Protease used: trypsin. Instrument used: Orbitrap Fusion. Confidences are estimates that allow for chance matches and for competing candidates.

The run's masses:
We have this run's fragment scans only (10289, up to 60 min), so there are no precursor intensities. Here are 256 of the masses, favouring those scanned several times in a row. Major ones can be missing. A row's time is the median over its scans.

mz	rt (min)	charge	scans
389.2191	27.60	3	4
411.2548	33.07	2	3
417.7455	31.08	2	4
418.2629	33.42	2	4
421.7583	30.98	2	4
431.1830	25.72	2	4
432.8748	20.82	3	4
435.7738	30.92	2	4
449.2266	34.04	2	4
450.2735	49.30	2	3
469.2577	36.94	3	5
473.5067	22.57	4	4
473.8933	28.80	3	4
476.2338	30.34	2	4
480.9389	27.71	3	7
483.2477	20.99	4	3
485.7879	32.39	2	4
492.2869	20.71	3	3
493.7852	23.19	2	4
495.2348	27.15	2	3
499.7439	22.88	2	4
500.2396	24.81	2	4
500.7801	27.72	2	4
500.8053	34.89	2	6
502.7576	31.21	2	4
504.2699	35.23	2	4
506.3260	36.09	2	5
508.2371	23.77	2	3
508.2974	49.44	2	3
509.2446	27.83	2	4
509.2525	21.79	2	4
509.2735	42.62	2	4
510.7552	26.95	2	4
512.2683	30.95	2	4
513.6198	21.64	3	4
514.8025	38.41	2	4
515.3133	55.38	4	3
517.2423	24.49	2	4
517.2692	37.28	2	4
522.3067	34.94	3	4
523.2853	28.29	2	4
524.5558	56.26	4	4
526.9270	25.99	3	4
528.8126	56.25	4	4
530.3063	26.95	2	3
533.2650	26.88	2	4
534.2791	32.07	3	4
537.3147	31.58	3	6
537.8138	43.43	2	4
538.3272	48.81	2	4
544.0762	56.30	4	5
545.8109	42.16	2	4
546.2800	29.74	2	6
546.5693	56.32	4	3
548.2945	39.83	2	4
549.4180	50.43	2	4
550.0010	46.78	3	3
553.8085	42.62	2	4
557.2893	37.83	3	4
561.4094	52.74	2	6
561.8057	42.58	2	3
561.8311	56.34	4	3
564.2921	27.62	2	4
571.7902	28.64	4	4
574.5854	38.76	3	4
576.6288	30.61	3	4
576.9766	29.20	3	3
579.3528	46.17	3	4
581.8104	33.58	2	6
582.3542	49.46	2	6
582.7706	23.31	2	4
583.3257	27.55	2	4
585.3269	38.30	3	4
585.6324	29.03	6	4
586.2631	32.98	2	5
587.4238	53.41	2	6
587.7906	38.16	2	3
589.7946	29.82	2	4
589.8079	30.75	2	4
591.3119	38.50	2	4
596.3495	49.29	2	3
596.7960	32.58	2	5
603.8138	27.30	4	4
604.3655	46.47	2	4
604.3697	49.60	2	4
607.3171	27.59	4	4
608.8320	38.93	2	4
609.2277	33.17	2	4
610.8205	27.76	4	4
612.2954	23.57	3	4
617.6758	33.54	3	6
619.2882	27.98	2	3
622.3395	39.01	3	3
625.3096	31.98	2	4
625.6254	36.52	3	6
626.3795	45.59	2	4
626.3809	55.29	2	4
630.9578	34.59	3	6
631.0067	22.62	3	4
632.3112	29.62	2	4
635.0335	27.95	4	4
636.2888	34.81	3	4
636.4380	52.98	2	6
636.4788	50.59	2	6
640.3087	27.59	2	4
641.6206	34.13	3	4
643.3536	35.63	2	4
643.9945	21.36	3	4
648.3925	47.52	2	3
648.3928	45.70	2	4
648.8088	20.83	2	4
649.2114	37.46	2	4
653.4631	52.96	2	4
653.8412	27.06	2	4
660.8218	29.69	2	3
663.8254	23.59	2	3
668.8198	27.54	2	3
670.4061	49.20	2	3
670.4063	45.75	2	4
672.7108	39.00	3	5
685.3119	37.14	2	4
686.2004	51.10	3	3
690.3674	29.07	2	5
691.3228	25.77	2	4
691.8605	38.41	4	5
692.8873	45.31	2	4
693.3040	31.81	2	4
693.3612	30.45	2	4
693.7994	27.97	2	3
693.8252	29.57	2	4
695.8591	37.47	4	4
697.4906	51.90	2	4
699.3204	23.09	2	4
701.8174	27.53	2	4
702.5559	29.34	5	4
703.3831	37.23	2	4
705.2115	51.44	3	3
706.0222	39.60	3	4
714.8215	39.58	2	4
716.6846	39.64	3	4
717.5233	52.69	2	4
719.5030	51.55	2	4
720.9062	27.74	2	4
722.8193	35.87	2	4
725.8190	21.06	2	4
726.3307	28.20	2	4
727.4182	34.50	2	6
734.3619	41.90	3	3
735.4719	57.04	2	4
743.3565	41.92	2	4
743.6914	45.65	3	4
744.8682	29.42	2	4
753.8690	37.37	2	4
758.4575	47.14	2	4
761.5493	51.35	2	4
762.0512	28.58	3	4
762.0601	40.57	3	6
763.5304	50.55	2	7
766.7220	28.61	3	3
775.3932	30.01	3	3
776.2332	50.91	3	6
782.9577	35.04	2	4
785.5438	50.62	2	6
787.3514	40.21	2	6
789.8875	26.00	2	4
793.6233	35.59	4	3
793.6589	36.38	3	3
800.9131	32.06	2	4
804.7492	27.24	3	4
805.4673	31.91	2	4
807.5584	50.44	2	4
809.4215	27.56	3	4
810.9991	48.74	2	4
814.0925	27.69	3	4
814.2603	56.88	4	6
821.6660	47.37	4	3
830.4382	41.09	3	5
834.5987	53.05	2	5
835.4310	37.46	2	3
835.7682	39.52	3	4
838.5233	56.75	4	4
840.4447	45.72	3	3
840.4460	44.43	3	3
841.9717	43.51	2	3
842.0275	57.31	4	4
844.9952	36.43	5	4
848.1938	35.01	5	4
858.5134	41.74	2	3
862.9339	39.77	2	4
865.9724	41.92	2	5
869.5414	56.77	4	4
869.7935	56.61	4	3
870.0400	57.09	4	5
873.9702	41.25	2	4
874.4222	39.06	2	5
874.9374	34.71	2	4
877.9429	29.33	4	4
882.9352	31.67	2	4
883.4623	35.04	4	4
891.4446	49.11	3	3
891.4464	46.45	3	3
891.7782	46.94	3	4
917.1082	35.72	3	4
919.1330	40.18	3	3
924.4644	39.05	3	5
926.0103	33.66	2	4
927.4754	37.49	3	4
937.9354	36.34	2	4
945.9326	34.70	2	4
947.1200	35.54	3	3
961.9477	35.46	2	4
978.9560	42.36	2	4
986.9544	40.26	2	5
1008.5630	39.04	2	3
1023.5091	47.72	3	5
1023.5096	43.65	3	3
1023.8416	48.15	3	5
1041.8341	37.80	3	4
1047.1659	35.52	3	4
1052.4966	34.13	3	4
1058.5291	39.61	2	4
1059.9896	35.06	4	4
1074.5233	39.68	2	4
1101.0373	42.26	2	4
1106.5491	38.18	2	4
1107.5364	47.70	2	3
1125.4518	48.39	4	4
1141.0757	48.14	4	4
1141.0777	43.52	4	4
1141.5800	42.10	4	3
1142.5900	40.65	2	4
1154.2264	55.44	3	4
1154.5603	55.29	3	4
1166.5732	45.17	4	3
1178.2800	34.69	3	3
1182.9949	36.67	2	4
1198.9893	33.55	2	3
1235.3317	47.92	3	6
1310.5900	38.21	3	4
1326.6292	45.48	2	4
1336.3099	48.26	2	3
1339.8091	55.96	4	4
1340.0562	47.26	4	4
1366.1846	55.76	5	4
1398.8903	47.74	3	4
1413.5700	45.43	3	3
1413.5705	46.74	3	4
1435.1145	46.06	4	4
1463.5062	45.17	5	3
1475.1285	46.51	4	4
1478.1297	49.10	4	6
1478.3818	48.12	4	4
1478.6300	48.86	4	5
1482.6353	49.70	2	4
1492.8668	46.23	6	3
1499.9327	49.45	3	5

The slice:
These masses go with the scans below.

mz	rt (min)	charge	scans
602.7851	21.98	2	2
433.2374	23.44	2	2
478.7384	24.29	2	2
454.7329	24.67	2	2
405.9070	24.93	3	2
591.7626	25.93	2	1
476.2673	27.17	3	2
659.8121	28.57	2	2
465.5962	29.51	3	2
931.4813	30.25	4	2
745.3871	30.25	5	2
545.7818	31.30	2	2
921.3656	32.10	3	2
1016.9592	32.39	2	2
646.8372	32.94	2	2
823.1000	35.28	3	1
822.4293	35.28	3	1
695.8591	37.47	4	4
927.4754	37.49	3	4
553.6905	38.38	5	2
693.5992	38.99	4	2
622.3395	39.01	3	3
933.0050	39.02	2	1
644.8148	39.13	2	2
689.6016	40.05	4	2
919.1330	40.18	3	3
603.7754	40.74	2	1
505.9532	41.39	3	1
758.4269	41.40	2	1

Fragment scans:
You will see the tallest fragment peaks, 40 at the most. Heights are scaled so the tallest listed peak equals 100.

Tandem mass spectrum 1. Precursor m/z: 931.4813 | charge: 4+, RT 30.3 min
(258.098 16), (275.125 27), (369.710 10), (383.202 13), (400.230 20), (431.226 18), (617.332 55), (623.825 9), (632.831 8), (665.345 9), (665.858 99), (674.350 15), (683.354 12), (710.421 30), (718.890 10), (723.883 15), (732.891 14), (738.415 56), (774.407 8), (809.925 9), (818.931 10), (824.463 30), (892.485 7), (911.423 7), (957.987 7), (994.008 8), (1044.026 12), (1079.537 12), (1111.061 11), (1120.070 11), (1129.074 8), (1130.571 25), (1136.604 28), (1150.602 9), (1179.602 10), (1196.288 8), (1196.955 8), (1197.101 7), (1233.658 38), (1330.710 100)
Ion assignments: 400.230: y3 +PQR, 824.463: y7, 1136.604: y10 +PSQ, 1233.658: y11 +P, 617.332: y11(2+), 1330.710: y12 +P, 665.858: y12(2+), 957.987: y18(2+), 1044.026: y20(2+) +TA, 1079.537: y21(2+) +A, 1179.602: y23(2+) +VT, 275.125: b2 +HH, 431.226: b3 +R, 738.415: b6 +PPI, 369.710: b6(2+), 892.485: b8 +PG, 632.831: b12(2+), 683.354: b13(2+) +T, 732.891: b14(2+) +V, 818.931: b16(2+) +TA, 1197.101: b24(2+), 383.202: y3-NH3, 623.825: b12-H2O(2+), 674.350: b13-H2O(2+), 723.883: b14-H2O(2+), 774.407: b15-H2O(2+), 809.925: b16-H2O(2+), 710.421: a6
ID: HHRPPIPGPSTSTVTATATTASSHPPPSQPEVVPQR
How sure: 0.90
Not ruled out: -

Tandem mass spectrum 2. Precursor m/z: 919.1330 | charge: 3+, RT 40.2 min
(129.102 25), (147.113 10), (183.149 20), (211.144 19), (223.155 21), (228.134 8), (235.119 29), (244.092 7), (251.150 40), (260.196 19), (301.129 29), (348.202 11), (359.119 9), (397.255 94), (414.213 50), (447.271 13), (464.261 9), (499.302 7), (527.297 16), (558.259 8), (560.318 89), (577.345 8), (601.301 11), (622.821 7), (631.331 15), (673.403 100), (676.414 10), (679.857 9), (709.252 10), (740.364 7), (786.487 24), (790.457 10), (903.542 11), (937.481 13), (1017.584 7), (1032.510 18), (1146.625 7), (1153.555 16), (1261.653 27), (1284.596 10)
Ion assignments: 147.113: y1 +K, 260.196: y2 +I, 397.255: y3 +H, 560.318: y4 +Y, 673.403: y5 +L, 786.487: y6 +L, 937.481: y7 +C[Trioxidation], 1153.555: y9 +SE, 1284.596: y10 +M, 464.261: b4, 577.345: b5 +L, 676.414: b6 +V, 790.457: b7 +N, 903.542: b8 +L, 1017.584: b9 +N, 1146.625: b10 +E, 1261.653: b11 +D, 631.331: b11(2+), 679.857: b12(2+) +P, 129.102: y1-H2O, 622.821: b11-NH3(2+), 183.149: int(PL-CO), 211.144: int(PL), 223.155: int(HL-CO), 228.134: int(NL), 235.119: int(PH), 244.092: int(NE), 251.150: int(HL), 301.129: int(YH), 348.202: int(PHL), 359.119: int(NED), 414.213: int(LYH), 447.271: int(PHLV), 527.297: int(LLYH), 558.259: int(PLMSE), 709.252: int(PLMSEC[Trioxidation])
ID: KTPHLVNLNEDPLMSEC[Trioxidation]LLYHIK
How sure: 0.90
Not ruled out: -

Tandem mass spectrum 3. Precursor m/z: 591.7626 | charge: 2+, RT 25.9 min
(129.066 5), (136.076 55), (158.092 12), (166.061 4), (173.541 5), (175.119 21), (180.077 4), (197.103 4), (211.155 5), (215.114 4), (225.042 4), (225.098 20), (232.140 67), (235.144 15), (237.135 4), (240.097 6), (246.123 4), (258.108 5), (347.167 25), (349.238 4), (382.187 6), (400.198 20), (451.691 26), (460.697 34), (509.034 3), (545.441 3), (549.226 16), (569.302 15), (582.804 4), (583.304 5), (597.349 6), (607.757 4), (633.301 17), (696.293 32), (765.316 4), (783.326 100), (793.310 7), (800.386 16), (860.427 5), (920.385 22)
Ion assignments: 175.119: y1 +R, 232.140: y2 +G, 347.167: y3 +D, 549.226: y5 +SD, 696.293: y6 +F, 783.326: y7 +S, 920.385: y8 +H, 460.697: y8(2+), 400.198: b3 +YVH, 158.092: y1-NH3, 215.114: y2-NH3, 765.316: y7-H2O, 451.691: y8-H2O(2+), 382.187: b3-H2O, 235.144: a2, 197.103: int(HS-CO), 225.098: int(HS), 237.135: int(VH), 136.076: immonium Y
ID: YVHSFSDDGR
How sure: 0.99
Not ruled out: -

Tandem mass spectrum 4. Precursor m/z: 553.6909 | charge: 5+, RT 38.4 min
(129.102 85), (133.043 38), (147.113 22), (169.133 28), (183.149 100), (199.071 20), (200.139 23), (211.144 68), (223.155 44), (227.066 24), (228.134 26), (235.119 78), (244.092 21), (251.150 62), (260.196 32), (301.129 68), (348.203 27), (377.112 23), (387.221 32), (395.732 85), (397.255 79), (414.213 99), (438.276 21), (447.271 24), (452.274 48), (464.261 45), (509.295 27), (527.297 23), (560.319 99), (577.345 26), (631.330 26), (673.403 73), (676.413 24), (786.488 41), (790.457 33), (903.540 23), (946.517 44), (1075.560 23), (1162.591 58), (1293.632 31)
Compared with scan 2, this peptide measures about 9.04 Da heavier. Recurring here: scan 2's b8, b11(2+), y1, y2, y3, y4, y5 and y6. Shifted by that mass: scan 2's y7 to 946.517, y9 to 1162.591, y10 to 1293.632.
Ion assignments: 147.113: y1 +K, 260.196: y2 +I, 397.255: y3 +H, 560.319: y4 +Y, 673.403: y5 +L, 786.488: y6 +L, 946.517: y7 +C[Carbamidomethyl], 1075.560: y8 +E, 1162.591: y9 +S, 1293.632: y10 +M, 464.261: b4, 577.345: b5 +L, 676.413: b6 +V, 790.457: b7 +N, 395.732: b7(2+), 903.540: b8 +L, 452.274: b8(2+), 509.295: b9(2+) +N, 631.330: b11(2+) +ED, 129.102: y1-H2O, 387.221: b7-NH3(2+), 183.149: int(PL-CO), 200.139: int(NL-CO), 211.144: int(PL), 223.155: int(HL-CO), 228.134: int(NL), 235.119: int(PH), 244.092: int(NE), 251.150: int(HL), 301.129: int(YH), 348.203: int(PHL), 377.112: int(SEC[Carbamidomethyl]), 414.213: int(LYH), 447.271: int(PHLV), 527.297: int(LLYH), 133.043: immonium C(cam)
ID: KTPHLVNLNEDPLMSEC[Carbamidomethyl]LLYHIK
How sure: 0.99
Not ruled out: -

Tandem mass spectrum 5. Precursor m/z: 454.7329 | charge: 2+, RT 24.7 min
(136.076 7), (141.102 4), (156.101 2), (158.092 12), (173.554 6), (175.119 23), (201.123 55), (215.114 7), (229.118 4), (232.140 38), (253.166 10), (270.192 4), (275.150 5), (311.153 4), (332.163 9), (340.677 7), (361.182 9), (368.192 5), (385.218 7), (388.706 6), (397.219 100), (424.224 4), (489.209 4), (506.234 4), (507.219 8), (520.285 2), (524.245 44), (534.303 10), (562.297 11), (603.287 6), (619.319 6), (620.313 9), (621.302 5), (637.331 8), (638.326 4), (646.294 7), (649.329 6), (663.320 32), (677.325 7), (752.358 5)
Ion assignments: 175.119: y1 +R, 361.182: y3 +DA, 524.245: y4 +Y, 340.677: y5(2+) +R, 229.118: b2 +ID, 385.218: b3 +R, 158.092: y1-NH3, 506.234: y4-H2O, 507.219: y4-NH3, 368.192: b3-NH3, 201.123: a2, 136.076: immonium Y
ID: IDRYDAR
How sure: 0.45
Not ruled out: LDRYDAR 0.45

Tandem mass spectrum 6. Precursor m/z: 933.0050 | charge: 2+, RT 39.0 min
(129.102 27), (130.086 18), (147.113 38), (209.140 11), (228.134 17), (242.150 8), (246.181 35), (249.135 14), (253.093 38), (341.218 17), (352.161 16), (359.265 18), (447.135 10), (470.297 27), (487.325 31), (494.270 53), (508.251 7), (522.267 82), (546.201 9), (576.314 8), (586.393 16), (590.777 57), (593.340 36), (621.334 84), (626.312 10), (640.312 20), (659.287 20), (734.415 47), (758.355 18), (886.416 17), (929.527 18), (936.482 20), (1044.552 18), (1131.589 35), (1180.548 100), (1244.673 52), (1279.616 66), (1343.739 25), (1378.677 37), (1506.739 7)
Ion assignments: 147.113: y1 +K, 246.181: y2 +V, 359.265: y3 +I, 487.325: y4 +Q, 586.393: y5 +V, 929.527: y8 +EDV, 1044.552: y9 +D, 1131.589: y10 +S, 1244.673: y11 +L, 1343.739: y12 +V, 522.267: b5, 621.334: b6 +V, 734.415: b7 +L, 936.482: b9 +SD, 1180.548: b11 +ED, 590.777: b11(2+), 1279.616: b12 +V, 640.312: b12(2+), 1378.677: b13 +V, 1506.739: b14 +Q, 130.086: y1-NH3, 470.297: y4-NH3, 129.102: a2, 494.270: a5, 593.340: a6, 228.134: int(VQ), 242.150: int(QI), 253.093: int(DH), 341.218: int(VQI), 352.161: int(DHV), 447.135: int(SDED)
ID: VGIDHVLSDEDVVQIVK
How sure: 0.99
Not ruled out: -

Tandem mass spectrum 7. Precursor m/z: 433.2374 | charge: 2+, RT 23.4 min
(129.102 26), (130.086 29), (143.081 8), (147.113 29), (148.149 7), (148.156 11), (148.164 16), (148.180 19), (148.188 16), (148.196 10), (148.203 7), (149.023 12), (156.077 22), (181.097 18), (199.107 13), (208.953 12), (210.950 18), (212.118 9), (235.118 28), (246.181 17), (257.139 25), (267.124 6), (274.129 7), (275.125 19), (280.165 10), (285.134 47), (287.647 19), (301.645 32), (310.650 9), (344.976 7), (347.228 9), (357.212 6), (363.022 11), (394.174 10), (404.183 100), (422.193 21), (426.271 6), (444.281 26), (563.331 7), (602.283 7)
Ion assignments: 147.113: y1 +K, 246.181: y2 +V, 347.228: y3 +T, 444.281: y4 +P, 285.134: b2 +HF, 422.193: b3 +H, 310.650: b5(2+) +PT, 129.102: y1-H2O, 130.086: y1-NH3, 426.271: y4-H2O, 563.331: y5-H2O, 267.124: b2-H2O, 404.183: b3-H2O, 602.283: b5-H2O, 301.645: b5-H2O(2+), 257.139: a2, 181.097: int(PT-H2O), 199.107: int(PT), 235.118: int(HP)
ID: HFHPTVK
How sure: 0.98
Not ruled out: -

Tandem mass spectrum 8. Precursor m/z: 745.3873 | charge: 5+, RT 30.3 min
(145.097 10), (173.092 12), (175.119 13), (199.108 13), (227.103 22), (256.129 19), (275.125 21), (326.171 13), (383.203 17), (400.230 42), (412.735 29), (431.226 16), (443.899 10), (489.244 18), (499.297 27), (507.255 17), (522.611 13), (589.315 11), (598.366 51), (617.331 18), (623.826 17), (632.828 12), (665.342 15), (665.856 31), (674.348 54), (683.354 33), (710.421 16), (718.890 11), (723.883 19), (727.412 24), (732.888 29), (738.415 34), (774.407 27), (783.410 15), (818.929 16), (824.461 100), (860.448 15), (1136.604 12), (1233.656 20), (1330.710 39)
Same neutral mass as scan 1, in a different charge state and at about the same time. Recurring here: that scan's b16(2+), y3, y7, y10, y11, y11(2+), y12 and y12(2+).
Ion assignments: 175.119: y1 +R, 400.230: y3 +PQ, 499.297: y4 +V, 598.366: y5 +V, 727.412: y6 +E, 824.461: y7 +P, 412.735: y7(2+), 1136.604: y10 +PSQ, 1233.656: y11 +P, 617.331: y11(2+), 1330.710: y12 +P, 665.856: y12(2+), 275.125: b2 +HH, 431.226: b3 +R, 738.415: b6 +PPI, 589.315: b11(2+), 632.828: b12(2+) +S, 683.354: b13(2+) +T, 732.888: b14(2+) +V, 783.410: b15(2+) +T, 522.611: b15(3+), 818.929: b16(2+) +A, 383.203: y3-NH3, 256.129: b4-NH3(2+), 623.826: b12-H2O(2+), 674.348: b13-H2O(2+), 723.883: b14-H2O(2+), 774.407: b15-H2O(2+), 860.448: b17-H2O(2+), 710.421: a6, 145.097: int(TA-CO), 173.092: int(TA), 199.108: int(PE-CO), 227.103: int(PE), 326.171: int(PEV), 507.255: int(PPPSQ)
ID: HHRPPIPGPSTSTVTATATTASSHPPPSQPEVVPQR
How sure: 0.99
Not ruled out: -

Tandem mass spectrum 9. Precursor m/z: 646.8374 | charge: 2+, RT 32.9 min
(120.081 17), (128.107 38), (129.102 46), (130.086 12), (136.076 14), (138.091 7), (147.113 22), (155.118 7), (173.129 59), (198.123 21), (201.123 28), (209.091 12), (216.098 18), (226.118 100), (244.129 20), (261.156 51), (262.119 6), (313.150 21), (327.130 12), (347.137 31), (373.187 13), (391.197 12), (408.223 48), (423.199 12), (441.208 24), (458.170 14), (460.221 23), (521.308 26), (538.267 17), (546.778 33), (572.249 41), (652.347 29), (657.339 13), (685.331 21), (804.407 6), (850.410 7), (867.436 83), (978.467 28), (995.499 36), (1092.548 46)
Ion assignments: 147.113: y1 +K, 261.156: y2 +N, 408.223: y3 +F, 521.308: y4 +L, 652.347: y5 +M, 867.436: y7 +SQ, 995.499: y8 +Q, 1092.548: y9 +P, 546.778: y9(2+), 201.123: b2 +VT, 129.102: y1-H2O, 130.086: y1-NH3, 244.129: y2-NH3, 391.197: y3-NH3, 850.410: y7-NH3, 978.467: y8-NH3, 538.267: y9-NH3(2+), 173.129: a2, 198.123: int(PQ-CO), 216.098: int(QS), 226.118: int(PQ), 262.119: int(FN), 313.150: int(PQS), 347.137: int(SQM), 373.187: int(QML), 441.208: int(PQSQ), 460.221: int(SQML), 572.249: int(PQSQM), 685.331: int(PQSQML), 120.081: immonium F
ID: VTPQSQMLFNK
How sure: 0.99
Not ruled out: -

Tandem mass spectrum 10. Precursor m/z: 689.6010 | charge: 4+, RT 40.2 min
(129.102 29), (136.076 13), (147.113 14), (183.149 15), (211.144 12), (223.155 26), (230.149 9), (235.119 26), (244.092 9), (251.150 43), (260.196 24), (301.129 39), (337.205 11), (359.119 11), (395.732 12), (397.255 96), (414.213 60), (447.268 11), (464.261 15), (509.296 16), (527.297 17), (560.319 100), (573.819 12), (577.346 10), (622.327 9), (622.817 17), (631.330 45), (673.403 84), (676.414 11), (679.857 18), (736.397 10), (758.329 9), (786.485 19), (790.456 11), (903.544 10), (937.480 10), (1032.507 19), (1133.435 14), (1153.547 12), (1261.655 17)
The same neutral mass as scan 2, in a different charge state and at about the same time. Shared peaks include scan 2's y1, y2, y3, y4, y5, y6, y7 and y9.
Ion assignments: 147.113: y1 +K, 260.196: y2 +I, 397.255: y3 +H, 560.319: y4 +Y, 673.403: y5 +L, 337.205: y5(2+), 786.485: y6 +L, 937.480: y7 +C[Trioxidation], 1153.547: y9 +SE, 230.149: b2 +KT, 464.261: b4 +PH, 577.346: b5 +L, 676.414: b6 +V, 790.456: b7 +N, 395.732: b7(2+), 903.544: b8 +L, 509.296: b9(2+) +N, 573.819: b10(2+) +E, 1261.655: b11 +D, 631.330: b11(2+), 679.857: b12(2+) +P, 736.397: b13(2+) +L, 129.102: y1-H2O, 622.327: b11-H2O(2+), 622.817: b11-NH3(2+), 183.149: int(PL-CO), 211.144: int(PL), 223.155: int(HL-CO), 235.119: int(PH), 244.092: int(NE), 251.150: int(HL), 301.129: int(YH), 359.119: int(NED), 414.213: int(LYH), 447.268: int(PHLV), 527.297: int(LLYH), 136.076: immonium Y
ID: KTPHLVNLNEDPLMSEC[Trioxidation]LLYHIK
How sure: 0.90
Not ruled out: -

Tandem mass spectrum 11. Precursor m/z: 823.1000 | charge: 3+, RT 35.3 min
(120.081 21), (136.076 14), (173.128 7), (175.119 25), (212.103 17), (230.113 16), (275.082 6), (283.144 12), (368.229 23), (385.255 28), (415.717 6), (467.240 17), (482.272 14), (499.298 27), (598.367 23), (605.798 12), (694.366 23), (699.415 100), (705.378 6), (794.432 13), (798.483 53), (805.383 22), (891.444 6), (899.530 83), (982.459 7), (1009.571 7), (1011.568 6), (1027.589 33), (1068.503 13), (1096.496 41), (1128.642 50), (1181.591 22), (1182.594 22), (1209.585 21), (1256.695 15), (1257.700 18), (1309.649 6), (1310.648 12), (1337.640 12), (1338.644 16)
Ion assignments: 175.119: y1 +R, 385.255: y3 +PI, 499.298: y4 +N, 598.367: y5 +V, 699.415: y6 +T, 798.483: y7 +V, 899.530: y8 +T, 1027.589: y9 +Q, 1128.642: y10 +T, 1256.695: y11 +Q, 467.240: b3 +FYR, 694.366: b5 +LN, 982.459: b7 +QC[Carbamidomethyl], 1096.496: b8 +N, 1209.585: b9 +L, 1337.640: b10 +Q, 368.229: y3-NH3, 482.272: y4-NH3, 1009.571: y9-H2O, 283.144: a2, 1068.503: a8, 1181.591: a9, 1309.649: a10, 212.103: int(NP), 230.113: int(QT), 275.082: int(C[Carbamidomethyl]N), 120.081: immonium F, 136.076: immonium Y, 1182.594: a9 isotope, 1257.700: y11 isotope, 1310.648: a10 isotope, 1338.644: b10 isotope
ID: FYRLNQC[Carbamidomethyl]NLQTQTVTVNPIR with an M+2 precursor
How sure: 0.99
Not ruled out: -

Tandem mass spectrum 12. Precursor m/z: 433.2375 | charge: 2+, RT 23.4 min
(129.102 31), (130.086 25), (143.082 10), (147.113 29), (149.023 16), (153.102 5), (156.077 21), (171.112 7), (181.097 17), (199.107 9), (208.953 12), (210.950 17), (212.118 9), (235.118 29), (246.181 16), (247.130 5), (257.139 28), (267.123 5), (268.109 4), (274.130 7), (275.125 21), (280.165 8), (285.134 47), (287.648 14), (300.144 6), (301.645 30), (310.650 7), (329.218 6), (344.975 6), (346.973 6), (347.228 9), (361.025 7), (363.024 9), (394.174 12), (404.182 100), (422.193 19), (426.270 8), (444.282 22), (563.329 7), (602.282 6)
Same precursor as scan 7 and at about the same time. Shared peaks include scan 7's b2, b3, b5(2+), y1, y2, y3 and y4.
Ion assignments: 147.113: y1 +K, 246.181: y2 +V, 347.228: y3 +T, 444.282: y4 +P, 285.134: b2 +HF, 422.193: b3 +H, 310.650: b5(2+) +PT, 129.102: y1-H2O, 130.086: y1-NH3, 329.218: y3-H2O, 426.270: y4-H2O, 563.329: y5-H2O, 267.123: b2-H2O, 404.182: b3-H2O, 602.282: b5-H2O, 301.645: b5-H2O(2+), 257.139: a2, 171.112: int(PT-CO), 181.097: int(PT-H2O), 199.107: int(PT), 235.118: int(HP)
ID: HFHPTVK
How sure: 0.99
Not ruled out: -

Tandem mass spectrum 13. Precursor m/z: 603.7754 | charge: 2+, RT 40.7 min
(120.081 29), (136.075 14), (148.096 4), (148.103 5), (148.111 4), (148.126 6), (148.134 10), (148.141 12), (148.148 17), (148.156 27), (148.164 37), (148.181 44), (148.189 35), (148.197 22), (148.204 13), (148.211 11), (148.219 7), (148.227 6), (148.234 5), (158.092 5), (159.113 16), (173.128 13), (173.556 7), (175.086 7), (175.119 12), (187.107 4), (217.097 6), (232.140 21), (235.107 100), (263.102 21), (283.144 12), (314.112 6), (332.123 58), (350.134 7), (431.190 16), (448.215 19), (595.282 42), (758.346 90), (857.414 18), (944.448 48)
Ion assignments: 175.119: y1 +R, 232.140: y2 +G, 448.215: y4 +SE, 595.282: y5 +F, 758.346: y6 +Y, 857.414: y7 +V, 944.448: y8 +S, 263.102: b2 +DF, 350.134: b3 +S, 158.092: y1-NH3, 332.123: b3-H2O, 431.190: b4-H2O, 235.107: a2, 159.113: int(SV-CO), 187.107: int(SV), 120.081: immonium F, 136.075: immonium Y
ID: DFSVYFSEGR
How sure: 0.99
Not ruled out: -

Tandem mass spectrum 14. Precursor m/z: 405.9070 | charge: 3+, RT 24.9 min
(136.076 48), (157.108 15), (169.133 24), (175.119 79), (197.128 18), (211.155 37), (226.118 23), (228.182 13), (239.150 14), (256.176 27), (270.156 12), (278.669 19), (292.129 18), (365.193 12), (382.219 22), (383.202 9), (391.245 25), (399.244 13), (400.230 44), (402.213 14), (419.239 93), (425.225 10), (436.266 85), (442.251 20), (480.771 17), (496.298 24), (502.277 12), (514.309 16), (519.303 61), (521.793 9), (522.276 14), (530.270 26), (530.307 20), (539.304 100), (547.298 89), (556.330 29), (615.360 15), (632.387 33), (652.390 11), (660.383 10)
Ion assignments: 175.119: y1 +R, 556.330: y4 +PQR, 278.669: y4(2+), 399.244: y6(2+) +QI, 480.771: y7(2+) +Y, 530.307: y8(2+) +V, 256.176: b2 +RV, 419.239: b3 +Y, 547.298: b4 +Q, 660.383: b5 +I, 157.108: y1-H2O, 442.251: y3-NH3, 539.304: y4-NH3, 270.156: y4-NH3(2+), 652.390: y5-NH3, 521.793: y8-NH3(2+), 239.150: b2-NH3, 402.213: b3-NH3, 530.270: b4-NH3, 228.182: a2, 391.245: a3, 519.303: a4, 632.387: a5, 400.230: precursor-NH3(3+), 226.118: int(PQ), 292.129: int(YQ), 382.219: int(PQR), 136.076: immonium Y
ID: RVYQIPQRR
How sure: 0.99
Not ruled out: -

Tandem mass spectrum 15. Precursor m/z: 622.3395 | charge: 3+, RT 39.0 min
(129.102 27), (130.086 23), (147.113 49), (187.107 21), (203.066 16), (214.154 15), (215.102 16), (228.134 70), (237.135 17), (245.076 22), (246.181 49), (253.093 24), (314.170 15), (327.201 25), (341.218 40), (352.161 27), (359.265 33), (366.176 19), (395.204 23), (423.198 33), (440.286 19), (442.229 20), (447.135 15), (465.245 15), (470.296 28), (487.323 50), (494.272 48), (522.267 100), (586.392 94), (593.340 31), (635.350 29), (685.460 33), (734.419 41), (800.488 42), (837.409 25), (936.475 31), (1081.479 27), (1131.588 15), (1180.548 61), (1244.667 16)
The same neutral mass as scan 6, in a different charge state and at about the same time. Shared peaks include scan 6's b11, y1, y2, y3, y4, y5, y10 and y11.
Ion assignments: 147.113: y1 +K, 246.181: y2 +V, 359.265: y3 +I, 487.323: y4 +Q, 586.392: y5 +V, 685.460: y6 +V, 800.488: y7 +D, 1131.588: y10 +SDE, 1244.667: y11 +L, 522.267: b5, 734.419: b7 +VL, 936.475: b9 +SD, 1180.548: b11 +ED, 130.086: y1-NH3, 470.296: y4-NH3, 129.102: a2, 494.272: a5, 187.107: int(DV-CO), 203.066: int(SD), 215.102: int(DV), 228.134: int(VQ), 237.135: int(HV), 245.076: int(DE), 253.093: int(DH), 314.170: int(DVV), 327.201: int(VVQ), 341.218: int(VQI), 352.161: int(DHV), 366.176: int(IDH), 423.198: int(GIDH), 440.286: int(VVQI), 442.229: int(DVVQ), 447.135: int(SDED), 465.245: int(IDHV)
ID: VGIDHVLSDEDVVQIVK
How sure: 0.99
Not ruled out: -

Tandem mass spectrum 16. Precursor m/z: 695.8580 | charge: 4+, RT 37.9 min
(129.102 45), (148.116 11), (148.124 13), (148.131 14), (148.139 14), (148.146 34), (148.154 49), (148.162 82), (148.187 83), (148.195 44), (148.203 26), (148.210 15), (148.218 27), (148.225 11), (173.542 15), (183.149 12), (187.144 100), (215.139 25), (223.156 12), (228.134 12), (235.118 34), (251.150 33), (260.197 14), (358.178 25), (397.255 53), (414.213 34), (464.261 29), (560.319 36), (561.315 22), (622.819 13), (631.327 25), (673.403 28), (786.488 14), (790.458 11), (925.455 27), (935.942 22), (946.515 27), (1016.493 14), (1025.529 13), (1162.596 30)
Against scan 4, this peptide measures about 15.98 Da heavier. Recurring here: scan 4's b11(2+), y2, y3, y4, y5, y6, y7 and y9.
Ion assignments: 260.197: y2 +IK, 397.255: y3 +H, 560.319: y4 +Y, 673.403: y5 +L, 786.488: y6 +L, 946.515: y7 +C[Carbamidomethyl], 1162.596: y9 +SE, 464.261: b4, 790.458: b7 +LVN, 631.327: b11(2+), 129.102: y1-H2O, 622.819: b11-NH3(2+), 358.178: int(PLM[Oxidation]), 414.213: int(LYH), 561.315: int(PHLVN)
ID: KTPHLVNLNEDPLM[Oxidation]SEC[Carbamidomethyl]LLYHIK
How sure: 0.90
Not ruled out: -

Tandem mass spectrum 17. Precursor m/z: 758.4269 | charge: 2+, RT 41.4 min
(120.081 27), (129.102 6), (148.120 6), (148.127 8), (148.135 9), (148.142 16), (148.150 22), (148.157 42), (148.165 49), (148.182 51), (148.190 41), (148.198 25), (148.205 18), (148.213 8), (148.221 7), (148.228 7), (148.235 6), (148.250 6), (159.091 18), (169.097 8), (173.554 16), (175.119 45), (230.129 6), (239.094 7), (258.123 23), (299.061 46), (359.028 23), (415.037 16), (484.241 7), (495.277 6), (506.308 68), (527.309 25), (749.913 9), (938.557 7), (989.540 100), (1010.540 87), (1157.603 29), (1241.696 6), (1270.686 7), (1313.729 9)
Ion assignments: 175.119: y1 +R, 506.308: y4 +FLA, 989.540: y9, 495.277: y9(2+), 258.123: b2 +WA, 527.309: b4 +LR, 1010.540: b9, 1157.603: b10 +F, 1270.686: b11 +L, 1241.696: y11-NH3, 230.129: a2, 749.913: precursor-NH3(2+), 169.097: int(PA), 484.241: int(PALSD), 120.081: immonium F, 159.091: immonium W
ID: WALRPALSDFLAR
How sure: 0.98
Not ruled out: -

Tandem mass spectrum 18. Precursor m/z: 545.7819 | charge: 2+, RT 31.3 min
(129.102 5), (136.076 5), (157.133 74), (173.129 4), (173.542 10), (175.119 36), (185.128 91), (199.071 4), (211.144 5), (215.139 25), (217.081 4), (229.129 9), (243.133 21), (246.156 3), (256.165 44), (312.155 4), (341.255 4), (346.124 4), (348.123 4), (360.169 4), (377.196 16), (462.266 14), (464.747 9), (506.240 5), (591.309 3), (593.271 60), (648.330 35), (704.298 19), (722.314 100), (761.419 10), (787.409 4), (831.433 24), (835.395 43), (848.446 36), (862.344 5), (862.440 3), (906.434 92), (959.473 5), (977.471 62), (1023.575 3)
Ion assignments: 175.119: y1 +R, 246.156: y2 +A, 377.196: y3 +M, 506.240: y4 +E, 593.271: y5 +S, 722.314: y6 +E, 835.395: y7 +I, 906.434: y8 +A, 977.471: y9 +A, 185.128: b2 +IA, 256.165: b3 +A, 229.129: y2-NH3, 360.169: y3-NH3, 704.298: y6-H2O, 157.133: a2, 199.071: int(ES-H2O), 217.081: int(ES), 346.124: int(ESE), 348.123: int(SEM)
ID: IAAIESEMAR
How sure: 0.99
Not ruled out: -
Looks chimeric with: LESLGESSLR/2 at m/z 545.79, with 243.133: b2, 462.266: y4, 591.309: y5, 648.330: y6, 761.419: y7, 848.446: y8

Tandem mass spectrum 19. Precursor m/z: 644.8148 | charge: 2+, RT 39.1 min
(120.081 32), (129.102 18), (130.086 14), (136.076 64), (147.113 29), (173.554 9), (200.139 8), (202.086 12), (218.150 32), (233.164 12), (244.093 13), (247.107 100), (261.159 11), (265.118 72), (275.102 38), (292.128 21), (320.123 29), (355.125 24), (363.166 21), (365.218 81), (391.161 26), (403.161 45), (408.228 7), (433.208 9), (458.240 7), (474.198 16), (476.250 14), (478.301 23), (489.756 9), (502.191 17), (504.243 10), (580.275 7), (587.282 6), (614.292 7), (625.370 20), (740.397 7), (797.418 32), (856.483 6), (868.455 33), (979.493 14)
Ion assignments: 147.113: y1 +K, 218.150: y2 +A, 365.218: y3 +F, 478.301: y4 +I, 625.370: y5 +F, 740.397: y6 +D, 797.418: y7 +G, 868.455: y8 +A, 129.102: y1-H2O, 130.086: y1-NH3, 200.139: y2-H2O, 979.493: y9-NH3, 489.756: y9-H2O(2+), 275.102: b2-H2O, 403.161: b3-H2O, 474.198: b4-H2O, 265.118: a2, 233.164: int(FI-CO), 244.093: int(AGD), 261.159: int(FI), 292.128: int(YQ), 320.123: int(GDF), 363.166: int(YQA), 391.161: int(AGDF), 408.228: int(FIF), 433.208: int(GDFI), 120.081: immonium F, 136.076: immonium Y
ID: EYQAGDFIFAK
How sure: 0.99
Not ruled out: -

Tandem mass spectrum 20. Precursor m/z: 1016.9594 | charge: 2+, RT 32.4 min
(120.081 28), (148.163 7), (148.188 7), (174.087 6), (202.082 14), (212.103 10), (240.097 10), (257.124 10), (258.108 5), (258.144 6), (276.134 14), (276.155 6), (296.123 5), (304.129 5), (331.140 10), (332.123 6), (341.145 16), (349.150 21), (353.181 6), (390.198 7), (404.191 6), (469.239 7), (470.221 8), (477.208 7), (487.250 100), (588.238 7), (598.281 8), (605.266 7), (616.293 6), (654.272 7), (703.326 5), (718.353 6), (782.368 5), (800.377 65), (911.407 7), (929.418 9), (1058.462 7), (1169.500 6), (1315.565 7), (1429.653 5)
Ion assignments: 276.155: y2 +EK, 390.198: y3 +N, 487.250: y4 +P, 616.293: y5 +E, 703.326: y6 +S, 800.377: y7 +P, 929.418: y8 +E, 1058.462: y9 +E, 1315.565: y11 +EQ, 202.082: b2 +NS, 349.150: b3 +F, 477.208: b4 +Q, 605.266: b5 +Q, 718.353: b6 +L, 258.144: y2-H2O, 469.239: y4-H2O, 470.221: y4-NH3, 598.281: y5-H2O, 782.368: y7-H2O, 911.407: y8-H2O, 1169.500: y10-NH3, 331.140: b3-H2O, 332.123: b3-NH3, 588.238: b5-NH3, 174.087: a2, 212.103: int(PN), 240.097: int(EQ-H2O), 257.124: int(QQ), 258.108: int(EQ), 276.134: int(FQ), 341.145: int(EPN), 404.191: int(FQQ), 654.272: int(PSEPNE), 120.081: immonium F
ID: NSFQQLEQEEPSEPNEK
How sure: 0.99
Not ruled out: -

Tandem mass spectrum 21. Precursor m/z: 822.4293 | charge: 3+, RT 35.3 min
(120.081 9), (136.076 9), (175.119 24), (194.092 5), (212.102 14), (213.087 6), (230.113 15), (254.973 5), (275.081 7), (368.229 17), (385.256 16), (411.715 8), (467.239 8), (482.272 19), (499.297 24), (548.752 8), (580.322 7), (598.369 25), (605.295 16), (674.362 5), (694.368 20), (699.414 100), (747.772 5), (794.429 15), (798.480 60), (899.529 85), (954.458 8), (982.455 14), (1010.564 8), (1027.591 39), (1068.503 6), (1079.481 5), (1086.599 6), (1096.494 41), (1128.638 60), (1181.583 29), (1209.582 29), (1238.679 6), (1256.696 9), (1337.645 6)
Ion assignments: 175.119: y1 +R, 385.256: y3 +PI, 499.297: y4 +N, 598.369: y5 +V, 699.414: y6 +T, 798.480: y7 +V, 899.529: y8 +T, 1027.591: y9 +Q, 1128.638: y10 +T, 1256.696: y11 +Q, 467.239: b3 +FYR, 580.322: b4 +L, 694.368: b5 +N, 411.715: b6(2+) +Q, 982.455: b7 +C[Carbamidomethyl], 1096.494: b8 +N, 548.752: b8(2+), 1209.582: b9 +L, 605.295: b9(2+), 1337.645: b10 +Q, 368.229: y3-NH3, 482.272: y4-NH3, 1010.564: y9-NH3, 1238.679: y11-H2O, 1079.481: b8-NH3, 954.458: a7, 1068.503: a8, 1181.583: a9, 212.102: int(NP), 230.113: int(QT), 275.081: int(C[Carbamidomethyl]N), 120.081: immonium F, 136.076: immonium Y
ID: FYRLNQC[Carbamidomethyl]NLQTQTVTVNPIR
How sure: 0.99
Not ruled out: -

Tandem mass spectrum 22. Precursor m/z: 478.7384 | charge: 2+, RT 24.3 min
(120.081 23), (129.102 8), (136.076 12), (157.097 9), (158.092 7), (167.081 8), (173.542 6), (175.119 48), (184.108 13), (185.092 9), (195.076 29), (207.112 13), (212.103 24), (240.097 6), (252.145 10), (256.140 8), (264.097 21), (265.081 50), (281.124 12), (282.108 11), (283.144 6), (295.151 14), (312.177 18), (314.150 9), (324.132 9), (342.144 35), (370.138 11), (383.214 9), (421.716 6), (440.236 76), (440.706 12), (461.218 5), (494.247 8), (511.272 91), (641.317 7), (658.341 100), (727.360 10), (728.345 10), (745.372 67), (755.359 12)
Ion assignments: 175.119: y1 +R, 312.177: y2 +H, 383.214: y3 +A, 440.236: y4 +G, 511.272: y5 +A, 256.140: y5(2+), 658.341: y6 +F, 745.372: y7 +S, 421.716: y8(2+) +P, 212.103: b2 +NP, 158.092: y1-NH3, 295.151: y2-NH3, 494.247: y5-NH3, 641.317: y6-NH3, 727.360: y7-H2O, 728.345: y7-NH3, 195.076: b2-NH3, 281.124: b3-H2O, 282.108: b3-NH3, 184.108: a2, 157.097: int(PS-CO), 167.081: int(PS-H2O), 185.092: int(PS), 120.081: immonium F
ID: NPSFAGAHR
How sure: 0.99
Not ruled out: -

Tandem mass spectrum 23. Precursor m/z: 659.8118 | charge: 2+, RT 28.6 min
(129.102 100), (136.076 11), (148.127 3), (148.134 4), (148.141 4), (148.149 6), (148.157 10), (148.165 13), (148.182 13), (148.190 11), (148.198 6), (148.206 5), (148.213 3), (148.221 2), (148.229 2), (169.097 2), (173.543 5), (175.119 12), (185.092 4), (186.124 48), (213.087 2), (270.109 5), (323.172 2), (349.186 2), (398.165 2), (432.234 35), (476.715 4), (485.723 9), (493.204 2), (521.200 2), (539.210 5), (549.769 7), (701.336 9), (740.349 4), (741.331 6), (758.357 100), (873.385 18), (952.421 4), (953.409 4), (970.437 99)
Ion assignments: 175.119: y1 +R, 432.234: y3 +AW, 701.336: y6 +PGD, 758.357: y7 +G, 873.385: y8 +D, 970.437: y9 +P, 485.723: y9(2+), 549.769: y10(2+) +K, 349.186: b3 +YGK, 740.349: y7-H2O, 741.331: y7-NH3, 952.421: y9-H2O, 953.409: y9-NH3, 476.715: y9-H2O(2+), 185.092: int(PD-CO), 186.124: int(GK), 213.087: int(PD), 270.109: int(PDG), 539.210: int(PDGPGD), 136.076: immonium Y
ID: YGKPDGPGDAWR
How sure: 0.99
Not ruled out: -

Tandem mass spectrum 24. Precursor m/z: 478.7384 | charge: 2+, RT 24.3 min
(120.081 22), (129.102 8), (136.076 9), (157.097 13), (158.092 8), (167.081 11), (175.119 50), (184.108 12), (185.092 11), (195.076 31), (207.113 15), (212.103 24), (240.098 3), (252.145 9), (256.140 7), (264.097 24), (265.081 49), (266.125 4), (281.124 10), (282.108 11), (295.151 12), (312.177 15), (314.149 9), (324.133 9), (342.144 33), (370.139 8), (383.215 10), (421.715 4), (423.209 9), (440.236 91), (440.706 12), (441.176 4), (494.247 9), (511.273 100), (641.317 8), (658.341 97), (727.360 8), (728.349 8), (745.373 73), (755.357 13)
Same precursor as scan 22 and at about the same time. Shared peaks include that scan's y2, y3, y4, y5, y5(2+), y6, y7 and y8(2+).
Ion assignments: 175.119: y1 +R, 312.177: y2 +H, 383.215: y3 +A, 440.236: y4 +G, 511.273: y5 +A, 256.140: y5(2+), 658.341: y6 +F, 745.373: y7 +S, 421.715: y8(2+) +P, 212.103: b2 +NP, 158.092: y1-NH3, 295.151: y2-NH3, 423.209: y4-NH3, 494.247: y5-NH3, 641.317: y6-NH3, 727.360: y7-H2O, 728.349: y7-NH3, 195.076: b2-NH3, 281.124: b3-H2O, 282.108: b3-NH3, 184.108: a2, 157.097: int(PS-CO), 167.081: int(PS-H2O), 185.092: int(PS), 266.125: int(GAH), 120.081: immonium F
ID: NPSFAGAHR
How sure: 0.99
Not ruled out: -

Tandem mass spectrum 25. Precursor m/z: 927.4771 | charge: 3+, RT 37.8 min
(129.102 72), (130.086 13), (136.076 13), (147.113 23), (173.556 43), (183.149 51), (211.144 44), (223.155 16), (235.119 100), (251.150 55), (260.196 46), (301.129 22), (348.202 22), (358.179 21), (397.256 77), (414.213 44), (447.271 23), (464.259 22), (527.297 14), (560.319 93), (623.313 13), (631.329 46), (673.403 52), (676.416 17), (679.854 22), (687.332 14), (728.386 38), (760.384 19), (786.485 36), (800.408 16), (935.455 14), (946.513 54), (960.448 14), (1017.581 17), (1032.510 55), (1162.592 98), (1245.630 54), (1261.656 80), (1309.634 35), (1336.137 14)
Same neutral mass as scan 16, in a different charge state and at about the same time. The peaks in common include scan 16's b11(2+), y2, y3, y4, y5, y6, y7 and y9.
Ion assignments: 147.113: y1 +K, 260.196: y2 +I, 397.256: y3 +H, 560.319: y4 +Y, 673.403: y5 +L, 786.485: y6 +L, 946.513: y7 +C[Carbamidomethyl], 1162.592: y9 +SE, 1309.634: y10 +M[Oxidation], 760.384: y12(2+) +PL, 464.259: b4, 676.416: b6 +LV, 1017.581: b9 +NLN, 1261.656: b11 +ED, 631.329: b11(2+), 679.854: b12(2+) +P, 129.102: y1-H2O, 130.086: y1-NH3, 1245.630: y10-CH4SO, 728.386: y12-CH4SO(2+), 183.149: int(PL-CO), 211.144: int(PL), 223.155: int(HL-CO), 235.119: int(PH), 251.150: int(HL), 301.129: int(YH), 348.202: int(PHL), 358.179: int(PLM[Oxidation]), 414.213: int(LYH), 447.271: int(PHLV), 527.297: int(LLYH), 136.076: immonium Y
ID: KTPHLVNLNEDPLM[Oxidation]SEC[Carbamidomethyl]LLYHIK
How sure: 0.99
Not ruled out: -

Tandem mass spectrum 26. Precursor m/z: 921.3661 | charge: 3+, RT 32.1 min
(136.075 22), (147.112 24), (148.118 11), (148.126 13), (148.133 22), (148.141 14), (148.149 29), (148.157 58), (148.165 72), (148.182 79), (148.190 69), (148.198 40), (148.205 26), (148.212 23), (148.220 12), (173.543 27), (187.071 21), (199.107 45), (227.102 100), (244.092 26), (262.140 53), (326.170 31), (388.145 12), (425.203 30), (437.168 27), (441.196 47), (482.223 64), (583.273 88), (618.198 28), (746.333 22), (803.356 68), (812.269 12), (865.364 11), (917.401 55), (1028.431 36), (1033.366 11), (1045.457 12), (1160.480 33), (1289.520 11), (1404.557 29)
Ion assignments: 147.112: y1 +K, 262.140: y2 +D, 425.203: y3 +Y, 482.223: y4 +G, 583.273: y5 +T, 746.333: y6 +Y, 803.356: y7 +G, 917.401: y8 +N, 1045.457: y9 +Q, 1160.480: y10 +D, 1289.520: y11 +E, 1404.557: y12 +D, 865.364: y15(2+) +PEV, 618.198: b6, 1033.366: b11, 1028.431: y9-NH3, 187.071: int(GE), 199.107: int(EP-CO), 227.102: int(EP), 244.092: int(NE), 326.170: int(PEV), 388.145: int(SGNE), 437.168: int(TGYD), 441.196: int(PEVD), 136.075: immonium Y
ID: DDSGNETGAGEPEVDEDQNGYTGYDK
How sure: 0.99
Not ruled out: -

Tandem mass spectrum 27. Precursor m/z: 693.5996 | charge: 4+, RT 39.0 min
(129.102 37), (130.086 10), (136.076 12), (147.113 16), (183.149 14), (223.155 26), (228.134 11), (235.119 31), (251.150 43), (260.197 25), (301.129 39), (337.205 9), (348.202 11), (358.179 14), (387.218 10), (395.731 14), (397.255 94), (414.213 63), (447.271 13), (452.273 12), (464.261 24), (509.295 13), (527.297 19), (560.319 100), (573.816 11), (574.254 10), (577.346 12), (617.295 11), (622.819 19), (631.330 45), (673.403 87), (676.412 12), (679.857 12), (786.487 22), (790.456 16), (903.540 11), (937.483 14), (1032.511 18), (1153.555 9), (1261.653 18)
Relative to scan 16, the neutral mass is about 9.03 Da lighter. Shared peaks include scan 16's b4, b7, b11(2+), y2, y3, y4, y5 and y6. Moved by the same mass: scan 16's y7 to 937.483, y9 to 1153.555.
Ion assignments: 147.113: y1 +K, 260.197: y2 +I, 397.255: y3 +H, 560.319: y4 +Y, 673.403: y5 +L, 337.205: y5(2+), 786.487: y6 +L, 937.483: y7 +C[Trioxidation], 1153.555: y9 +SE, 464.261: b4, 577.346: b5 +L, 676.412: b6 +V, 790.456: b7 +N, 395.731: b7(2+), 903.540: b8 +L, 452.273: b8(2+), 509.295: b9(2+) +N, 573.816: b10(2+) +E, 1261.653: b11 +D, 631.330: b11(2+), 679.857: b12(2+) +P, 129.102: y1-H2O, 130.086: y1-NH3, 387.218: b7-NH3(2+), 622.819: b11-NH3(2+), 223.155: int(HL-CO), 228.134: int(NL), 235.119: int(PH), 251.150: int(HL), 301.129: int(YH), 348.202: int(PHL), 358.179: int(PLM[Oxidation]), 414.213: int(LYH), 447.271: int(PHLV), 527.297: int(LLYH), 574.254: int(PLM[Oxidation]SE), 136.076: immonium Y
ID: KTPHLVNLNEDPLM[Oxidation]SEC[Trioxidation]LLYHIK
How sure: 0.90
Not ruled out: -

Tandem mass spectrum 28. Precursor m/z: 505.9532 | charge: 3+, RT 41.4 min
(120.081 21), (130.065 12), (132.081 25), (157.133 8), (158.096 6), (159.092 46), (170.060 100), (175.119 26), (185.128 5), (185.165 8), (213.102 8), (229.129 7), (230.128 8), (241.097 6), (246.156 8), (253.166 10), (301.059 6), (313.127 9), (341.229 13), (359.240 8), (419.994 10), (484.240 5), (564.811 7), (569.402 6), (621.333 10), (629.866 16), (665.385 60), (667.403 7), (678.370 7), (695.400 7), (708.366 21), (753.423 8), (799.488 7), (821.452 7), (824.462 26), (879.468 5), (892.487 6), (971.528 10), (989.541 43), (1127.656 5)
Ion assignments: 175.119: y1 +R, 246.156: y2 +A, 359.240: y3 +L, 621.333: y5 +DF, 708.366: y6 +S, 821.452: y7 +L, 892.487: y8 +A, 989.541: y9 +P, 629.866: y11(2+) +LR, 665.385: y12(2+) +A, 695.400: b6, 229.129: y2-NH3, 341.229: y3-H2O, 971.528: y9-H2O, 564.811: y10-NH3(2+), 678.370: b6-NH3, 230.128: a2, 667.403: a6, 157.133: int(AL-CO), 185.128: int(AL), 484.240: int(PALSD), 120.081: immonium F, 159.092: immonium W
ID: WALRPALSDFLAR
How sure: 0.99
Not ruled out: -

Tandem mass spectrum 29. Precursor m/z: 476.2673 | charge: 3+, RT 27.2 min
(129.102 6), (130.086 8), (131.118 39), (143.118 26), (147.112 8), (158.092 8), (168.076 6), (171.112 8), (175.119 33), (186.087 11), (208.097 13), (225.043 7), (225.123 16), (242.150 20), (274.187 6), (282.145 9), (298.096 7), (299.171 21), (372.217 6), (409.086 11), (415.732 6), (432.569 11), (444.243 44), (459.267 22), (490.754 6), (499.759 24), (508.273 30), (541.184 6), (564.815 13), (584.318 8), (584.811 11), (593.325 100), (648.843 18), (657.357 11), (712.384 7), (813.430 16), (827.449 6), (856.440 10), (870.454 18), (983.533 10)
Ion assignments: 175.119: y1 +R, 459.267: y5, 372.217: y8(2+) +GGR[Methyl], 415.732: y9(2+) +S, 444.243: y10(2+) +G, 508.273: y11(2+) +Q, 564.815: y12(2+) +L, 593.325: y13(2+) +G, 657.357: y14(2+) +Q, 242.150: b2 +LQ, 299.171: b3 +G, 158.092: y1-NH3, 813.430: y9-NH3, 870.454: y10-NH3, 499.759: y11-NH3(2+), 584.318: y13-H2O(2+), 584.811: y13-NH3(2+), 648.843: y14-NH3(2+), 225.123: b2-NH3, 282.145: b3-NH3, 143.118: int(GL-CO), 171.112: int(GL), 186.087: int(QG)
ID: LQGLQGSGGR[Methyl]GGGLR
How sure: 0.85
Not ruled out: -

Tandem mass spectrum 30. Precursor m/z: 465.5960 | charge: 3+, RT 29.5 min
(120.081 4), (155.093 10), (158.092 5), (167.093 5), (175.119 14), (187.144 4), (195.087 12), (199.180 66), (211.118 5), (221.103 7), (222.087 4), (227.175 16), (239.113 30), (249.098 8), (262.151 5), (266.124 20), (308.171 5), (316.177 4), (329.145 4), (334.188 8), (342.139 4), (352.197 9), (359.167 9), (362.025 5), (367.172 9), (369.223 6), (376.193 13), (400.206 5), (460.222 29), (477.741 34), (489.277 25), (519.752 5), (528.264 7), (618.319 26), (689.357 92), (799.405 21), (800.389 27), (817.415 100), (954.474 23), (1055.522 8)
Ion assignments: 175.119: y1 +R, 262.151: y2 +S, 376.193: y3 +N, 489.277: y4 +I, 618.319: y5 +E, 689.357: y6 +A, 817.415: y7 +Q, 954.474: y8 +H, 477.741: y8(2+), 1055.522: y9 +T, 528.264: y9(2+), 227.175: b2 +LL, 158.092: y1-NH3, 359.167: y3-NH3, 799.405: y7-H2O, 800.389: y7-NH3, 400.206: y7-H2O(2+), 519.752: y9-NH3(2+), 199.180: a2, 211.118: int(TH-CO), 221.103: int(TH-H2O), 239.113: int(TH), 266.124: int(HQ), 329.145: int(QAE), 334.188: int(LTH-H2O), 352.197: int(LTH), 367.172: int(THQ)
ID: LLLTHQAEINSR
How sure: 0.99
Not ruled out: -

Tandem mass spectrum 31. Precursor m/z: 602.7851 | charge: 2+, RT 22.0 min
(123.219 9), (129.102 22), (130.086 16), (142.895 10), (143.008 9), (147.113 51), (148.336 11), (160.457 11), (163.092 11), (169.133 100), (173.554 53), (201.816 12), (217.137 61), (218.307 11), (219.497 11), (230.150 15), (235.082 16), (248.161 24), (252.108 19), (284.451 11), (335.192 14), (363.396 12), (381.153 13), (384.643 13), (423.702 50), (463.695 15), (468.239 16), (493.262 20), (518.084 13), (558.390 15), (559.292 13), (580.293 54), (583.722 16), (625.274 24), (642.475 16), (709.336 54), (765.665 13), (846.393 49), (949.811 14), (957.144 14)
Ion assignments: 147.113: y1 +K, 248.161: y2 +T, 335.192: y3 +S, 493.262: y5 +SA, 580.293: y6 +S, 709.336: y7 +E, 846.393: y8 +H, 423.702: y8(2+), 625.274: b5, 129.102: y1-H2O, 130.086: y1-NH3, 230.150: y2-H2O, 217.137: a2, 252.108: int(NH), 381.153: int(NHE)
ID: LMNHESSASTK
How sure: 0.99
Not ruled out: -

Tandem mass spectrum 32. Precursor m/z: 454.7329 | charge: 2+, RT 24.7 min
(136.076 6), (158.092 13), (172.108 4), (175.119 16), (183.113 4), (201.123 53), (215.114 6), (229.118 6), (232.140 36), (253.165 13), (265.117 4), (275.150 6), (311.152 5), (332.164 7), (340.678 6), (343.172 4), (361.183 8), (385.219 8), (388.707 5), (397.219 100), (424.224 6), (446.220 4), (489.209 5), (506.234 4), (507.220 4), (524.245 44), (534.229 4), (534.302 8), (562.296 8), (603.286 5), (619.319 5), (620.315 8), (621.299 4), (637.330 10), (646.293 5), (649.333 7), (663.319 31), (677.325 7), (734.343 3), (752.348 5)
Ion assignments: 175.119: y1 +R, 361.183: y3 +DA, 524.245: y4 +Y, 340.678: y5(2+) +R, 229.118: b2 +ID, 385.219: b3 +R, 734.343: b6 +YDA, 158.092: y1-NH3, 343.172: y3-H2O, 506.234: y4-H2O, 507.220: y4-NH3, 201.123: a2, 446.220: precursor-NH3(2+), 136.076: immonium Y
ID: IDRYDAR
How sure: 0.45
Not ruled out: LDRYDAR 0.45

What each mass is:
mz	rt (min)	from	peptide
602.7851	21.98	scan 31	LMNHESSASTK
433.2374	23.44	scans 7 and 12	HFHPTVK
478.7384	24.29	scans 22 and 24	NPSFAGAHR
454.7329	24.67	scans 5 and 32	IDRYDAR (I or L uncertain)
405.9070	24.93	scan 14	RVYQIPQRR
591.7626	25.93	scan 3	YVHSFSDDGR
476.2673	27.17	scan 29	LQGLQGSGGR[Methyl]GGGLR
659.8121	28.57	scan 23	YGKPDGPGDAWR
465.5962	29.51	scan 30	LLLTHQAEINSR
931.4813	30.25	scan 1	HHRPPIPGPSTSTVTATATTASSHPPPSQPEVVPQR
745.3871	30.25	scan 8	HHRPPIPGPSTSTVTATATTASSHPPPSQPEVVPQR
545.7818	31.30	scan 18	IAAIESEMAR
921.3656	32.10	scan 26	DDSGNETGAGEPEVDEDQNGYTGYDK
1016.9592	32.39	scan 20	NSFQQLEQEEPSEPNEK
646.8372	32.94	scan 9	VTPQSQMLFNK
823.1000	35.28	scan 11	FYRLNQC[Carbamidomethyl]NLQTQTVTVNPIR with an M+2 precursor
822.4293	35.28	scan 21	FYRLNQC[Carbamidomethyl]NLQTQTVTVNPIR
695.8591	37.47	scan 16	KTPHLVNLNEDPLM[Oxidation]SEC[Carbamidomethyl]LLYHIK
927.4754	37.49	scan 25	KTPHLVNLNEDPLM[Oxidation]SEC[Carbamidomethyl]LLYHIK
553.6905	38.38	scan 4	KTPHLVNLNEDPLMSEC[Carbamidomethyl]LLYHIK
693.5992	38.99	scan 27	KTPHLVNLNEDPLM[Oxidation]SEC[Trioxidation]LLYHIK
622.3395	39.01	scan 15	VGIDHVLSDEDVVQIVK
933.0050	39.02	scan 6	VGIDHVLSDEDVVQIVK
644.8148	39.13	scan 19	EYQAGDFIFAK
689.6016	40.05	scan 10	KTPHLVNLNEDPLMSEC[Trioxidation]LLYHIK
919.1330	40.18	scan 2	KTPHLVNLNEDPLMSEC[Trioxidation]LLYHIK
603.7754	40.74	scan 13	DFSVYFSEGR
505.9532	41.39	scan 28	WALRPALSDFLAR
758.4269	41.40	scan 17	WALRPALSDFLAR